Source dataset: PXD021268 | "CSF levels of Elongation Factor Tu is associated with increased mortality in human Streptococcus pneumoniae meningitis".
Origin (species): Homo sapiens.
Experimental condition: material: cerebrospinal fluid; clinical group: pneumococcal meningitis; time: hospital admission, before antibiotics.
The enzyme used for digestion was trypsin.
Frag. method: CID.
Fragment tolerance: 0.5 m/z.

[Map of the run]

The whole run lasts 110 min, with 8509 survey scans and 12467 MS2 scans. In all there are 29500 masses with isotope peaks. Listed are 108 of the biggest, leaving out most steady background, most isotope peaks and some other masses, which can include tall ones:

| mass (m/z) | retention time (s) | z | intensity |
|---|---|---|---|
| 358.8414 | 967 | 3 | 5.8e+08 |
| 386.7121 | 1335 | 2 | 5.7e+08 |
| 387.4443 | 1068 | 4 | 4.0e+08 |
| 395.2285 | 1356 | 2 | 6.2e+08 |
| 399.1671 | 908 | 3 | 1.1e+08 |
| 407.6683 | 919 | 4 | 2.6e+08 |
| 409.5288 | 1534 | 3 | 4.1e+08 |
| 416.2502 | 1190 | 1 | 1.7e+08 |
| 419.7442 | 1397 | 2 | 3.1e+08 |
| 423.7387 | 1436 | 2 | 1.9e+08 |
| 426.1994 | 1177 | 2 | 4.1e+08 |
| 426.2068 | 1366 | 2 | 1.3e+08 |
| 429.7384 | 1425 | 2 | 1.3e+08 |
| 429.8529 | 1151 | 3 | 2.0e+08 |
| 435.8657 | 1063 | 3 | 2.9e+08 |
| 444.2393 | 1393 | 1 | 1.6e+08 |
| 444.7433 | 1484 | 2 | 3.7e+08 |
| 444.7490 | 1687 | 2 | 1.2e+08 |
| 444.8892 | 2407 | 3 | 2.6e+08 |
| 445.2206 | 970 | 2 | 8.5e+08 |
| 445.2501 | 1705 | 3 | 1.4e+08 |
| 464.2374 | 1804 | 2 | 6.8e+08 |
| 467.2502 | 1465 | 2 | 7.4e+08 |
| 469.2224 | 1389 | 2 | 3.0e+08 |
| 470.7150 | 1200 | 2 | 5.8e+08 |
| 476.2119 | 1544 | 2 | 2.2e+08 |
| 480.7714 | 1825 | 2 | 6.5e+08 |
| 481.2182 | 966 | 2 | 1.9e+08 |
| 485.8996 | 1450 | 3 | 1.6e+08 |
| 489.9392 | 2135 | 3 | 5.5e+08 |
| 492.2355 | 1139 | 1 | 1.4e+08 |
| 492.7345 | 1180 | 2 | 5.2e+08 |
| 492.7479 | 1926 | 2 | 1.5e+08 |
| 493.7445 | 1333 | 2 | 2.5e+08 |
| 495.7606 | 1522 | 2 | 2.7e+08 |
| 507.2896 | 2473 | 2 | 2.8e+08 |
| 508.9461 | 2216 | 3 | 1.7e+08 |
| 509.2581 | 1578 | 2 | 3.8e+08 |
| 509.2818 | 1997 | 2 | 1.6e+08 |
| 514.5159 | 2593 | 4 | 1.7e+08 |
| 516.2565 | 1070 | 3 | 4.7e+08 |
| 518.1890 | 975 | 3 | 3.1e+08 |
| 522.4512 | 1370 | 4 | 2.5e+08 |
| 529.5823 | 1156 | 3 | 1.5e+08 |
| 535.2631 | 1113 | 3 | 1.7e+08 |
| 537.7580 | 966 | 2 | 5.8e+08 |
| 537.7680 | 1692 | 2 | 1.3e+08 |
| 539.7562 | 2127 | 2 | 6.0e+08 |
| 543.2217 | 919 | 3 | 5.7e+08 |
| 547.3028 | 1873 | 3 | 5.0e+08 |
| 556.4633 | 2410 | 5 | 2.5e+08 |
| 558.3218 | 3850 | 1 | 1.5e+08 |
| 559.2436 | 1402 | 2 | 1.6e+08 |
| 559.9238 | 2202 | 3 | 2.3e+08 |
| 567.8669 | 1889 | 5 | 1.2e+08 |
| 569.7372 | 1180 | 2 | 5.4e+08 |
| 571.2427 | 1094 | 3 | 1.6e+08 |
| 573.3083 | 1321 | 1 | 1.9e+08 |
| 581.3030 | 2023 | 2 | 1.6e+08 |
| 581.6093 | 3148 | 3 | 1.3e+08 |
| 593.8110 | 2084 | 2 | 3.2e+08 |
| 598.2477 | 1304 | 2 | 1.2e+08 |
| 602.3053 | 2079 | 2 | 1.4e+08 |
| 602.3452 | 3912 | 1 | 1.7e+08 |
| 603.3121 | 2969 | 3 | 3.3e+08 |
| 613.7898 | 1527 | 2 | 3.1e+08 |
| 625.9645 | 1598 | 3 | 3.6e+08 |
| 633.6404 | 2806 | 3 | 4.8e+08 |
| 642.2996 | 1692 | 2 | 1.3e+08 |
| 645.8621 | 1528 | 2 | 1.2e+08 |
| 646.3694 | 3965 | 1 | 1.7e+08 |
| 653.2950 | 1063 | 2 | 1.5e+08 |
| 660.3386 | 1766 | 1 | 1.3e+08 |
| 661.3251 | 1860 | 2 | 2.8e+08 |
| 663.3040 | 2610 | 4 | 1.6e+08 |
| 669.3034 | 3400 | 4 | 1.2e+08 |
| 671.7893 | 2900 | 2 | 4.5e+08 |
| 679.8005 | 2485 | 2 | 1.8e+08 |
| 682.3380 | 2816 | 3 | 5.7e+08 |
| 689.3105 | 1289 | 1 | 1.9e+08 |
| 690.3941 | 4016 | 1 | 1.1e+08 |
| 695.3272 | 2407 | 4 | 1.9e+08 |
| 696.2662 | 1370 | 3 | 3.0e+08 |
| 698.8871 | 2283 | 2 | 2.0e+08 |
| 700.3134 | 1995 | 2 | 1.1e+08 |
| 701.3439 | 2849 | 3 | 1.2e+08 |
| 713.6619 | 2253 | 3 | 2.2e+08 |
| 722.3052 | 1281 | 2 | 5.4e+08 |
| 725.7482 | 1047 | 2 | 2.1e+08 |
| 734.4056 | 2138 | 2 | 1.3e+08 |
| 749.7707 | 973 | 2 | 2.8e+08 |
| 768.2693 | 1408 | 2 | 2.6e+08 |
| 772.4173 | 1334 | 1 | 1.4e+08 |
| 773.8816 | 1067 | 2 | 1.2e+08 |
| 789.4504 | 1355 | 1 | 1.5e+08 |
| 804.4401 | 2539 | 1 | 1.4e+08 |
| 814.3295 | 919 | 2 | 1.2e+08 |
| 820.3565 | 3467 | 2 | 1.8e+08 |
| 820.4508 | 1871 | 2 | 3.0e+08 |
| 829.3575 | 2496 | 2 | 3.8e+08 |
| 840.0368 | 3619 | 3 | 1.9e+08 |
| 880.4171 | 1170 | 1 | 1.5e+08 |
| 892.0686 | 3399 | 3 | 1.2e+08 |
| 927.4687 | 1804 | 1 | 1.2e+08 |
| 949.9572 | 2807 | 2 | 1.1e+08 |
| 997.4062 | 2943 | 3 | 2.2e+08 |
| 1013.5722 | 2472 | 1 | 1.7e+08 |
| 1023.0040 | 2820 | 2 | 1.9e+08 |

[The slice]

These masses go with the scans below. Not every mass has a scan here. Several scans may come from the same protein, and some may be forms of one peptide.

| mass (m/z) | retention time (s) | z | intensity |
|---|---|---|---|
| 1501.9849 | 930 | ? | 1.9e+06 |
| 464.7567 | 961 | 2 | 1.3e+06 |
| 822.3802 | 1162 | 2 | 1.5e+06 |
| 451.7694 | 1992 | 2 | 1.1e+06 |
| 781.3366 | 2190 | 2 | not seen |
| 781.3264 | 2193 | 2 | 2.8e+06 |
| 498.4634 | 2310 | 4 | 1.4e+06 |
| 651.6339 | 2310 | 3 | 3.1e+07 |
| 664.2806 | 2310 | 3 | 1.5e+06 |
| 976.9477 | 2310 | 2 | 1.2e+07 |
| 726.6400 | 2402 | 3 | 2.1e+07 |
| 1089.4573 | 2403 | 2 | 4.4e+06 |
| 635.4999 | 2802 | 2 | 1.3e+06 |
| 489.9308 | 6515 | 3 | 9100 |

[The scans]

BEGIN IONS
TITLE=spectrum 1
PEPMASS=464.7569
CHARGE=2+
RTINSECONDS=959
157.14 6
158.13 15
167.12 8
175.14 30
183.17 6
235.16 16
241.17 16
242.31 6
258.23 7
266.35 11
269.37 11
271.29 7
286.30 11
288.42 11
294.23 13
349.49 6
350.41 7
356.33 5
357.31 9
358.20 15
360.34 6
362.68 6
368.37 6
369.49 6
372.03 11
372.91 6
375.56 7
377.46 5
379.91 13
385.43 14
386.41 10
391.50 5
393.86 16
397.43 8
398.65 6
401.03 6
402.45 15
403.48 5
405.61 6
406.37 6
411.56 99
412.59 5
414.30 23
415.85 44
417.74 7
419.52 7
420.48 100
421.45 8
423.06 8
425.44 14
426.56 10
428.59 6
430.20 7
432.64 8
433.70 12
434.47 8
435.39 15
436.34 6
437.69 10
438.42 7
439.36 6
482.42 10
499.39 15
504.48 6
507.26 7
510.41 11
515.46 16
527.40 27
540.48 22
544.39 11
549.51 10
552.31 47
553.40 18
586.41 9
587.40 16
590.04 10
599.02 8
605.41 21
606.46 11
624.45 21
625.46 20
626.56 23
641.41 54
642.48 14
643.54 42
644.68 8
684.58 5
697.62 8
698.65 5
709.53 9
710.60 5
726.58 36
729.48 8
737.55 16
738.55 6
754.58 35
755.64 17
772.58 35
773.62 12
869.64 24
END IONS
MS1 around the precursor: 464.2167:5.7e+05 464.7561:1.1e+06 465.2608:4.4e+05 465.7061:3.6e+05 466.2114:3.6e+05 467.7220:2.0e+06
Annotated peaks: 175.14 = y1; 288.42 = y2; 402.45 = y3; 515.46 = y4; 643.54 = y5; 772.58 = y6; 286.30 = b2; 414.30 = b3; 527.40 = b4; 641.41 = b5; 754.58 = b6; 157.14 = y1-H2O; 271.29 = y2-NH3; 510.41 = b4-NH3; 624.45 = b5-NH3; 737.55 = b6-NH3; 403.48 = y3 13C; 642.48 = b5 13C; 644.68 = y5 13C; 738.55 = b6-NH3 13C; 755.64 = b6 13C; 773.62 = y6 13C
Match: REQLNLR
Assignment confidence: high, 99%
Other possibilities: n/a
Protein: Immunoglobulin heavy constant mu (IGHM, P01871) (or a close relative)

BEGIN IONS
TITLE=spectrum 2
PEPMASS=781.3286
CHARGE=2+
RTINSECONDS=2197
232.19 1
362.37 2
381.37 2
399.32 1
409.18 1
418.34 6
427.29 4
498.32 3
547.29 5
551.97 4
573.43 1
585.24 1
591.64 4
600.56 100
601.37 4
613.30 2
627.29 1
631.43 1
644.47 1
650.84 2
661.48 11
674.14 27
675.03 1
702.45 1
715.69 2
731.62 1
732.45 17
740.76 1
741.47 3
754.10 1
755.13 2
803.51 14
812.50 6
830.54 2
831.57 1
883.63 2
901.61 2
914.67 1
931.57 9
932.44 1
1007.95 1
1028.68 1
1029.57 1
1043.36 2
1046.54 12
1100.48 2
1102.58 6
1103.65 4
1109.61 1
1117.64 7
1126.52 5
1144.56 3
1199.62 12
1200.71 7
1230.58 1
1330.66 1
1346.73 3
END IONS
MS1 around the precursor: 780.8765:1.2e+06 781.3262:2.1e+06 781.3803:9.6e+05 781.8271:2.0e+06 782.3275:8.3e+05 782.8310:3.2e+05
Annotated peaks: 418.34 = y3; 547.29 = y4; 661.48 = y5; 732.45 = y6; 803.51 = y7; 931.57 = y8; 1046.54 = y9; 1117.64 = y10; 830.54 = b8; 1144.56 = b11; 1330.66 = b12; 427.29 = b4-H2O; 498.32 = b5-H2O; 613.30 = b6-H2O; 741.47 = b7-H2O; 812.50 = b8-H2O; 1126.52 = b11-H2O; 831.57 = b8 13C; 932.44 = y8 13C
Match: EDSLADQAANEWGR
Assignment confidence: high, 99%
Other possibilities: n/a
Protein: Serum amyloid A-1 protein (SAA1, P0DJI8)

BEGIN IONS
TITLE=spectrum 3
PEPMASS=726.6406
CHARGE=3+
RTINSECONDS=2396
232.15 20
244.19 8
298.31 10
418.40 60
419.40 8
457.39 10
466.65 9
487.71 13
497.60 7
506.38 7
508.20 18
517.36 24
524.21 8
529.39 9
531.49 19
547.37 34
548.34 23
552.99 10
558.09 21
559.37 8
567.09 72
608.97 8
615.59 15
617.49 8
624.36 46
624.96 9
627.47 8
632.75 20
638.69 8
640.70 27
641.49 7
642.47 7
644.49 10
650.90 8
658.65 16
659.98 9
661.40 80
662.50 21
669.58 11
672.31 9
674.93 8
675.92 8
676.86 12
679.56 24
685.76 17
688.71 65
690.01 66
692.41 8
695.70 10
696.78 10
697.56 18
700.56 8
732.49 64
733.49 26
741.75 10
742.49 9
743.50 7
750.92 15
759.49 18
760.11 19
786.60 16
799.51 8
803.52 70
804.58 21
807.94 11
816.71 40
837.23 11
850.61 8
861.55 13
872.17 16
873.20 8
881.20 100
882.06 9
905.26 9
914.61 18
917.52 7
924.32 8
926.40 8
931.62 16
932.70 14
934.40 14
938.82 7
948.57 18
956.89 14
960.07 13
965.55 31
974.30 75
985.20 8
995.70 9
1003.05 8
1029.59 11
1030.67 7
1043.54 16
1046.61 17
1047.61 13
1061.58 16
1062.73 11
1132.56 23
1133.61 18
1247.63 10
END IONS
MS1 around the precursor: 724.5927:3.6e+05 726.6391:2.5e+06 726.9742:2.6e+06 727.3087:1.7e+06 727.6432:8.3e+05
Against scan 2, this peptide measures about 616.26 Da heavier. The peaks in common include that scan's y3, y4, y5, y6, y7, y8 and y9.
Annotated peaks: 232.15 = y2; 418.40 = y3; 547.37 = y4; 661.40 = y5; 732.49 = y6; 803.52 = y7; 931.62 = y8; 1046.61 = y9; 559.37 = y10++; 617.49 = b6; 948.57 = b9; 1061.58 = b10; 531.49 = b10++; 1132.56 = b11; 567.09 = b11++; 1247.63 = b12; 624.36 = b12++; 688.71 = b13++; 759.49 = b15++; 816.71 = b16++; 881.20 = b17++; 974.30 = b18++; 529.39 = y4-H2O; 1043.54 = b10-H2O; 679.56 = b13-H2O++; 872.17 = b17-H2O++; 419.40 = y3 13C; 662.50 = y5 13C; 733.49 = y6 13C; 804.58 = y7 13C; 1047.61 = y9 13C; 1062.73 = b10 13C; 1133.61 = b11 13C
Match: FFGHGAEDSLADQAANEWGR
Assignment confidence: high, 99%
Other possibilities: n/a
Protein: Serum amyloid A-1 protein (SAA1, P0DJI8)

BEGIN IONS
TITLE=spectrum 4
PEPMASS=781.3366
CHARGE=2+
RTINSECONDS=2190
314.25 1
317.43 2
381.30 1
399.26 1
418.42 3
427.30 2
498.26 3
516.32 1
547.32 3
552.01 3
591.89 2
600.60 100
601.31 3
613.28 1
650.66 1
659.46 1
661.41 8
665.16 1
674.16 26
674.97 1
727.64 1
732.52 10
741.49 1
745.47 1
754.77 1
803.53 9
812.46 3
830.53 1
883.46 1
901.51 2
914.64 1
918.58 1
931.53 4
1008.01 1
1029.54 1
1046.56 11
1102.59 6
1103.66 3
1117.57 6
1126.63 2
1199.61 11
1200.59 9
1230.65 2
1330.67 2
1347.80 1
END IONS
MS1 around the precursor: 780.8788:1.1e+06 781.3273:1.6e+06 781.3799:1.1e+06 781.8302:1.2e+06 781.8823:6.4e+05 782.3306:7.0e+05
Same precursor as scan 2 and at about the same time. Shared peaks include that scan's y3, y4, y5, y6, y7, y8, y9 and y10.
Annotated peaks: 418.42 = y3; 547.32 = y4; 661.41 = y5; 732.52 = y6; 803.53 = y7; 931.53 = y8; 1046.56 = y9; 1117.57 = y10; 901.51 = b9; 1330.67 = b12; 498.26 = b5-H2O; 812.46 = b8-H2O
Match: EDSLADQAANEWGR
Assignment confidence: fairly high, 90%
Other possibilities: n/a
Protein: Serum amyloid A-1 protein (SAA1, P0DJI8)

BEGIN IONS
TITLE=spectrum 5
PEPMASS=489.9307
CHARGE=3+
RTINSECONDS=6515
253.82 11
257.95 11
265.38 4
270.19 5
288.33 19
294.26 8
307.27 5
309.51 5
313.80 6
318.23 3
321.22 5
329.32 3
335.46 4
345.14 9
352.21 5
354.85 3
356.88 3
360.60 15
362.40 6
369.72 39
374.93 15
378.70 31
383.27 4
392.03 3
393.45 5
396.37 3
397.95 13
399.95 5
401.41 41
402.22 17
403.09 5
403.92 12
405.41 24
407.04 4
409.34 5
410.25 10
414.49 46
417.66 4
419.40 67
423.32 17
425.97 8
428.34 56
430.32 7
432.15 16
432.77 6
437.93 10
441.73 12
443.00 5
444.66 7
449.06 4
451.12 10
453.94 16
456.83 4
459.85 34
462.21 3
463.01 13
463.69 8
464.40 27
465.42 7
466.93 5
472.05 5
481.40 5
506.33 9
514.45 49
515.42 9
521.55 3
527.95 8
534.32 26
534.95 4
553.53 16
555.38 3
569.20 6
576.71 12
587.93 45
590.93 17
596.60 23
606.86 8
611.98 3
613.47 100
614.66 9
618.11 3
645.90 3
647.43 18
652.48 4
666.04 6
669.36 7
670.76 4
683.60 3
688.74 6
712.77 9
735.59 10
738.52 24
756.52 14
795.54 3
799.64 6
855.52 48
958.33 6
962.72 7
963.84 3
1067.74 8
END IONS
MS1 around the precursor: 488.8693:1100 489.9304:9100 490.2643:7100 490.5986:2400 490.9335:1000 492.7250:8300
Annotated peaks: no assignments
Match: not identified

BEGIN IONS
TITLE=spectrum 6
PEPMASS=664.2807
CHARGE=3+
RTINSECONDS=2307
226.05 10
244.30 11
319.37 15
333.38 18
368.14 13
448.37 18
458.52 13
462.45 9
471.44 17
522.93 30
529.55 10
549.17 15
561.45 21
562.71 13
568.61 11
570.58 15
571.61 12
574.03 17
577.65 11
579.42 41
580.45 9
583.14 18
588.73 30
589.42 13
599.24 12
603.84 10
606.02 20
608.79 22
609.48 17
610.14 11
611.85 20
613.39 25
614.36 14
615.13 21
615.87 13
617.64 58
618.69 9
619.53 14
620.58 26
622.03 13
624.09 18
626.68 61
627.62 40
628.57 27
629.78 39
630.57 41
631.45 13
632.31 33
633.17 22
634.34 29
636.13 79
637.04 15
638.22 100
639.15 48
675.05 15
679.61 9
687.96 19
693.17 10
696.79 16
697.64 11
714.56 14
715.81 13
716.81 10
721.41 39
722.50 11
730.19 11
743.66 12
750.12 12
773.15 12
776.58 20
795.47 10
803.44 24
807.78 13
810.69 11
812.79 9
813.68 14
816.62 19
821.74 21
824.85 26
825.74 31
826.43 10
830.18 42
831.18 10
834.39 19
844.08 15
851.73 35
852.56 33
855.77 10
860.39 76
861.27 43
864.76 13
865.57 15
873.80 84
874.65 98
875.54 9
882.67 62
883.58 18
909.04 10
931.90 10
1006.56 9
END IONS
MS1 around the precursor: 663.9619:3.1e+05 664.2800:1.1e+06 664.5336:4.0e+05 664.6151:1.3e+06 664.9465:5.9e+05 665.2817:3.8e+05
Annotated peaks: 333.38 = y3; 448.37 = y4; 561.45 = y5; 721.41 = y6; 834.39 = y7; 696.79 = y11++; 825.74 = y13++; 882.67 = y14++; 588.73 = y14+++; 599.24 = b5; 522.93 = b8++; 579.42 = b9++; 636.13 = b10++; 830.18 = b13++; 909.04 = b15++; 626.68 = y15+++ or b10-H2O++; 722.50 = y6 13C
Match: NLNEKDYELLC[+57.0215]LDGTR, carrying a calcium ion in place of two protons (+37.947 Da) at an undetermined site
Assignment confidence: fairly high, 90%
Other possibilities: n/a
Protein: Serotransferrin (TF, P02787)

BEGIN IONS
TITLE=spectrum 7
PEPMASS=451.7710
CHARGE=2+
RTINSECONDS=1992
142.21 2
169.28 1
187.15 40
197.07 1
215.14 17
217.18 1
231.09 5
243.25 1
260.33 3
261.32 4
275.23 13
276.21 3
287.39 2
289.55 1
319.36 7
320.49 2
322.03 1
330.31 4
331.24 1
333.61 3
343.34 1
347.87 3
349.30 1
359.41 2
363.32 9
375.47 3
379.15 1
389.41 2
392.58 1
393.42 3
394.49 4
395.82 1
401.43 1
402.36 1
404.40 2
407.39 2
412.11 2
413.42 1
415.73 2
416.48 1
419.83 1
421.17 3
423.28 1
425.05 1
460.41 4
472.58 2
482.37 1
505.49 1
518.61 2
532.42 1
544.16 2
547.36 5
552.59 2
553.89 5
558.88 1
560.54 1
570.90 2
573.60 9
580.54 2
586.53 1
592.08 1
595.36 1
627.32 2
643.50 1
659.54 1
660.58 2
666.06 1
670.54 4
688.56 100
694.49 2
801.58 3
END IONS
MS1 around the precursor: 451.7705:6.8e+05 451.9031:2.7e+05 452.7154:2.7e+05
Annotated peaks: 260.33 = y2; 472.58 = y4; 573.60 = y5; 287.39 = y5++; 688.56 = y6; 801.58 = y7; 215.14 = b2; 330.31 = b3; 670.54 = y6-H2O; 187.15 = a2
Match: TLDTLVLK
Assignment confidence: high, 99%
Other possibilities: n/a
Protein: Leucine-rich alpha-2-glycoprotein (LRG1, P02750)

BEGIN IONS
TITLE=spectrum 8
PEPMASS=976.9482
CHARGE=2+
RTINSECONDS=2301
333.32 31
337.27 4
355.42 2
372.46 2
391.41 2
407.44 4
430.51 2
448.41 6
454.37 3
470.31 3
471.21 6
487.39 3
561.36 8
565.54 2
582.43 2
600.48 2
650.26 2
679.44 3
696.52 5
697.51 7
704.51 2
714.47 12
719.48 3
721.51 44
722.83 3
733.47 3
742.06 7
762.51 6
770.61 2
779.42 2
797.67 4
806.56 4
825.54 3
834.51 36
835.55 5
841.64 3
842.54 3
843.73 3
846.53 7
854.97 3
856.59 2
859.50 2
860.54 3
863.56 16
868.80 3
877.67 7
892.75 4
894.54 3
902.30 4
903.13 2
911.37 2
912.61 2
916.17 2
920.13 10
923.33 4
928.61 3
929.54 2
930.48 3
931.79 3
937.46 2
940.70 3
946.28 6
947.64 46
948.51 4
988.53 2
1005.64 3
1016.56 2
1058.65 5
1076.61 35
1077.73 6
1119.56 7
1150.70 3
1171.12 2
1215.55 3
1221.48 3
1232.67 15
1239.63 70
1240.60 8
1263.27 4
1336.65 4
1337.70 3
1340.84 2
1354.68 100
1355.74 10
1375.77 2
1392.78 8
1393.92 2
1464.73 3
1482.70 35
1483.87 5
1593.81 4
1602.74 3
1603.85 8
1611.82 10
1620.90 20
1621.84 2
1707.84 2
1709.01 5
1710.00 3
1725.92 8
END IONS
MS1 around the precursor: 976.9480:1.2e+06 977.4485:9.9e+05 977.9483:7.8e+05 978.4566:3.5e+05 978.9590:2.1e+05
Compared with scan 6, the neutral mass is about 37.94 Da lighter. Recurring here: scan 6's y3, y4, y5, y6 and y7. Moved by the same mass, divided by the ion's charge: scan 6's y14++ to 863.56.
Annotated peaks: 333.32 = y3; 448.41 = y4; 561.36 = y5; 721.51 = y6; 834.51 = y7; 947.64 = y8; 1076.61 = y9; 1239.63 = y10; 1354.68 = y11; 1482.70 = y12; 1611.82 = y13; 1725.92 = y14; 863.56 = y14++; 920.13 = y15++; 471.21 = b4; 714.47 = b6; 1119.56 = b9; 1232.67 = b10; 1392.78 = b11; 1620.90 = b13; 1058.65 = y9-H2O; 1336.65 = y11-H2O; 1464.73 = y12-H2O; 1593.81 = y13-H2O; 1707.84 = y14-H2O; 454.37 = b4-NH3; 582.43 = b5-NH3; 696.52 = b6-H2O; 859.50 = b7-H2O; 860.54 = b7-NH3; 988.53 = b8-H2O; 1375.77 = b11-NH3; 1602.74 = b13-H2O; 1603.85 = b13-NH3; 835.55 = y7 13C; 948.51 = y8 13C; 1077.73 = y9 13C; 1240.60 = y10 13C; 1355.74 = y11 13C; 1393.92 = b11 13C; 1483.87 = y12 13C; 1621.84 = b13 13C
Match: NLNEKDYELLC[+57.0215]LDGTR
Assignment confidence: high, 99%
Other possibilities: n/a
Protein: Serotransferrin (TF, P02787)

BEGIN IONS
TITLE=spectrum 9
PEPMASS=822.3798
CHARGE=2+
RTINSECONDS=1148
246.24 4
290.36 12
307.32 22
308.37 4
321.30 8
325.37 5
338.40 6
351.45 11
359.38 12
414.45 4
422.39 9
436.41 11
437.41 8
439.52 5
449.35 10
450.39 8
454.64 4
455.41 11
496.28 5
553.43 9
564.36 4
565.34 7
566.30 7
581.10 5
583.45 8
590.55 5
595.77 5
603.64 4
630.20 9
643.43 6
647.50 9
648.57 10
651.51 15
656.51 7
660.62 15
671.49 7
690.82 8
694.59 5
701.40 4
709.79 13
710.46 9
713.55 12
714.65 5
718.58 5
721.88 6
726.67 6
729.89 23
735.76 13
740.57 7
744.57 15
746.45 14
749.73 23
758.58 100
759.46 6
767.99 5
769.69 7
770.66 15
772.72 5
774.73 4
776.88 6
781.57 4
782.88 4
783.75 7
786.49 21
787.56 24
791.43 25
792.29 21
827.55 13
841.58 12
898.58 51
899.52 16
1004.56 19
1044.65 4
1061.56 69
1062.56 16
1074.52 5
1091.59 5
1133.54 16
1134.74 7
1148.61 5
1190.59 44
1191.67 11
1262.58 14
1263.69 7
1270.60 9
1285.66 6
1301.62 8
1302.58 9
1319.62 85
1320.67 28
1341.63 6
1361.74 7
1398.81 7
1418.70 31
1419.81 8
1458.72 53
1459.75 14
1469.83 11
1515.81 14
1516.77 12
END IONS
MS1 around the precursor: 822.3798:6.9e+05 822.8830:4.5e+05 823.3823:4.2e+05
Annotated peaks: no assignments
Match: no reliable match

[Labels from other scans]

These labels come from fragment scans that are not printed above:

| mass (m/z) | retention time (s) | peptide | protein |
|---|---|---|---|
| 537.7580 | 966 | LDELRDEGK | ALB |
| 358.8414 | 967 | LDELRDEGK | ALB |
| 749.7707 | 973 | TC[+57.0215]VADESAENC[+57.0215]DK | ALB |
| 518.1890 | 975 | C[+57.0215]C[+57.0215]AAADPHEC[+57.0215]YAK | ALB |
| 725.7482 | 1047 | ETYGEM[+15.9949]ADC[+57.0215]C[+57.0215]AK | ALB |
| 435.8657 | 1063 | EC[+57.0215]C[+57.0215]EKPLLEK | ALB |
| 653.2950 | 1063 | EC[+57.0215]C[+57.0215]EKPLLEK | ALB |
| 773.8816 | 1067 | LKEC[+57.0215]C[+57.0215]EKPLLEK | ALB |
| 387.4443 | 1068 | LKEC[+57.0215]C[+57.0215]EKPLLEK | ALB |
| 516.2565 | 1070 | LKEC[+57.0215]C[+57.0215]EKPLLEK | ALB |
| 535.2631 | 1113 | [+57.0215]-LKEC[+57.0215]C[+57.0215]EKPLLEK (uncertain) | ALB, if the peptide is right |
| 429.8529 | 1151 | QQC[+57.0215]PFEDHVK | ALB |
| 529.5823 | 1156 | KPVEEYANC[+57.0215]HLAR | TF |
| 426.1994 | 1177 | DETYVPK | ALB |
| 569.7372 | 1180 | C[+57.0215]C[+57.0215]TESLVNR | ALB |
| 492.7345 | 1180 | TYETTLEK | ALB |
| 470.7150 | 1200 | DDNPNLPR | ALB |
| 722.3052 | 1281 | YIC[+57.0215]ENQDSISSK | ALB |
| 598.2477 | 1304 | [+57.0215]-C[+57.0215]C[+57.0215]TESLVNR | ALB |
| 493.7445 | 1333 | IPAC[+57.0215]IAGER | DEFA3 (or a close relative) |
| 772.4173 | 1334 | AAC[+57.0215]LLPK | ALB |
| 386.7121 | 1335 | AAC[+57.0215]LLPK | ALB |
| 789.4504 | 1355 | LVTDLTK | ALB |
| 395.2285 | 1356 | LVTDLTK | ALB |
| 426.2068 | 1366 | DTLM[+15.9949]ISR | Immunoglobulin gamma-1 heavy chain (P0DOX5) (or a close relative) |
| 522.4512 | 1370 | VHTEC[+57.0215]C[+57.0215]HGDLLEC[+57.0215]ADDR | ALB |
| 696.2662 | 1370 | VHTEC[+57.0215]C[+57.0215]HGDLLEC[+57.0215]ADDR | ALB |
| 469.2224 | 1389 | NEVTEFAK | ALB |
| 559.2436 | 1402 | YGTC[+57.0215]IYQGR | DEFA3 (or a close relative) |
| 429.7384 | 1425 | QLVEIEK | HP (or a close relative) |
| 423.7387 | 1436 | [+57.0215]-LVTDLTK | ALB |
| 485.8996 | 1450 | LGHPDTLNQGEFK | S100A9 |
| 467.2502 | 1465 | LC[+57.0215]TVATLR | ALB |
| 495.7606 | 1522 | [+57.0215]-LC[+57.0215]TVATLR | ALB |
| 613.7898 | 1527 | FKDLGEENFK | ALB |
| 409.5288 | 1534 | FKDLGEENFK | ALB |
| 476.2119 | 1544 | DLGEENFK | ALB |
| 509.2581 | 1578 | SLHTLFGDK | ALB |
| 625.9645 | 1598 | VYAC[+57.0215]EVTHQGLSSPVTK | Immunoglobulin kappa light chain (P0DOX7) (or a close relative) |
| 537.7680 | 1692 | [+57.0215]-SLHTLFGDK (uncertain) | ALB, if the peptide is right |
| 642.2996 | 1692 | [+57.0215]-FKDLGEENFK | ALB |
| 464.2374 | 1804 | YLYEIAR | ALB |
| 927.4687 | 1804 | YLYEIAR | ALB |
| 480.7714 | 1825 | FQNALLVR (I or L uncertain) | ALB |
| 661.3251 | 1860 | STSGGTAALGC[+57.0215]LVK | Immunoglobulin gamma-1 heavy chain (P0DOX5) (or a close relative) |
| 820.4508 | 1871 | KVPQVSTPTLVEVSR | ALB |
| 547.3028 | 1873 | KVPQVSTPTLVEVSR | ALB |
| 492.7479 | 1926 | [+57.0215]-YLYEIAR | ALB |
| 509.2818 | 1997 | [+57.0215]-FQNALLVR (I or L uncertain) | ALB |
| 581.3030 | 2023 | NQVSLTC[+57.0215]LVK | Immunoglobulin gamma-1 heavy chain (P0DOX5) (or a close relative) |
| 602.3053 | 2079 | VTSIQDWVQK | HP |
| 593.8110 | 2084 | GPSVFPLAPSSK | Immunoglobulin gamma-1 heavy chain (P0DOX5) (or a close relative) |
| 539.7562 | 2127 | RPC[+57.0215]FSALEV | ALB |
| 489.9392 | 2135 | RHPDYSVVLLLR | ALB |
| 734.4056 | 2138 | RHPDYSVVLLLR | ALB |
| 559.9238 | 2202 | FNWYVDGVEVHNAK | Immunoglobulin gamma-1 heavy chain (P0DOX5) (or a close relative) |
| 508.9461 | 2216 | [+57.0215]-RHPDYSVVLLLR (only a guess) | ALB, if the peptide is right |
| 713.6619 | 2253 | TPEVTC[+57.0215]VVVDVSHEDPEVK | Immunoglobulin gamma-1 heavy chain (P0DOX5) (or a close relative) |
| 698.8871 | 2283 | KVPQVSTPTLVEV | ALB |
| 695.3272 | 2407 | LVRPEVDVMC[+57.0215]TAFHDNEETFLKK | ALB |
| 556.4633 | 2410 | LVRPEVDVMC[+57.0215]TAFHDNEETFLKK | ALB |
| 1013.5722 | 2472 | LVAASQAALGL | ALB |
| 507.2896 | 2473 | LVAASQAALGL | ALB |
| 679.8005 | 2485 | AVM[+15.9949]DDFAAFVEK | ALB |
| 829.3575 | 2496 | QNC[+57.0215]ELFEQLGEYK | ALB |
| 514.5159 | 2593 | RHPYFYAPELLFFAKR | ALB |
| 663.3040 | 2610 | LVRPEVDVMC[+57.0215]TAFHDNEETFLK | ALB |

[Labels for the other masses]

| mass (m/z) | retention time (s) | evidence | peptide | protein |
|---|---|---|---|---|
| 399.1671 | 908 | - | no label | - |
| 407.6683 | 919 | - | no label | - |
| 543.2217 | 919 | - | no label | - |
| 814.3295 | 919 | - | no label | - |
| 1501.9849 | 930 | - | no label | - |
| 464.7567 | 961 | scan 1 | REQLNLR | IGHM (or a close relative) |
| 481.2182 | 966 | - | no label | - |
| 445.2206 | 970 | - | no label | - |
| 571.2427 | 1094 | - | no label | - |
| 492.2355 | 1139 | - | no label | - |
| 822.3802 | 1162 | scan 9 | no label | - |
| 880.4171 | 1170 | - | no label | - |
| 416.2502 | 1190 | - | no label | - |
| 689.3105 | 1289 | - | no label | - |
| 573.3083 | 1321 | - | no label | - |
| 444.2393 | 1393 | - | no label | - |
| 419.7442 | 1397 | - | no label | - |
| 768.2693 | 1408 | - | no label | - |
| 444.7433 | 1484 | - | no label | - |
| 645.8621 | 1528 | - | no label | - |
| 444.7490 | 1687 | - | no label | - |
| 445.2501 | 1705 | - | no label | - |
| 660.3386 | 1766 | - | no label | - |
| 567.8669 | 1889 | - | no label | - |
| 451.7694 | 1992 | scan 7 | TLDTLVLK | LRG1 |
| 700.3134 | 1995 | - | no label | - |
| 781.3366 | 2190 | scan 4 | EDSLADQAANEWGR | SAA1 |
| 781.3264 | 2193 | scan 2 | EDSLADQAANEWGR | SAA1 |
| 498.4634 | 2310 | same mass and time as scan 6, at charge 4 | NLNEKDYELLC[+57.0215]LDGTR with a calcium ion in place of two protons (+37.947 Da); the site is not settled | TF |
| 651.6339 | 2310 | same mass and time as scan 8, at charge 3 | NLNEKDYELLC[+57.0215]LDGTR | TF |
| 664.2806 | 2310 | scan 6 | NLNEKDYELLC[+57.0215]LDGTR with a calcium ion in place of two protons (+37.947 Da) (unlocalised) | TF |
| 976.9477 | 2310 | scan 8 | NLNEKDYELLC[+57.0215]LDGTR | TF |
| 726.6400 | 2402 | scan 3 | FFGHGAEDSLADQAANEWGR | SAA1 |
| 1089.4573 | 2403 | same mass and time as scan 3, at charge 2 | FFGHGAEDSLADQAANEWGR | SAA1 |
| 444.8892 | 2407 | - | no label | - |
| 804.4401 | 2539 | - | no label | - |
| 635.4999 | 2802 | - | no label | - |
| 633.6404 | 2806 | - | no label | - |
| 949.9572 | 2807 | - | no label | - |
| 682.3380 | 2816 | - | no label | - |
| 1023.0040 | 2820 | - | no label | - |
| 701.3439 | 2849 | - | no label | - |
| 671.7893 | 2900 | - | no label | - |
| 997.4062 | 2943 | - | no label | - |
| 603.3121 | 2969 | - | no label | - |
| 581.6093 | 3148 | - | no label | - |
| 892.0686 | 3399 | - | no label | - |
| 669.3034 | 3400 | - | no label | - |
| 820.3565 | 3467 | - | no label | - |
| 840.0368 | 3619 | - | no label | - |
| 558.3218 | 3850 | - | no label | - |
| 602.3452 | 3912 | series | likely an ethoxylated polymer, in a series with steps of C2H4O | - |
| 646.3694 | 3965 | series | likely an ethoxylated polymer, in a series with steps of C2H4O | - |
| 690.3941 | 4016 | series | likely an ethoxylated polymer, in a series with steps of C2H4O | - |
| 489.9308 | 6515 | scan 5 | no label | - |

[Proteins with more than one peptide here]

- Scans 2, 3 and 4: 2 peptides of Serum amyloid A-1 protein (SAA1, P0DJI8). These scans cover residues 86-105 of its 122 residues.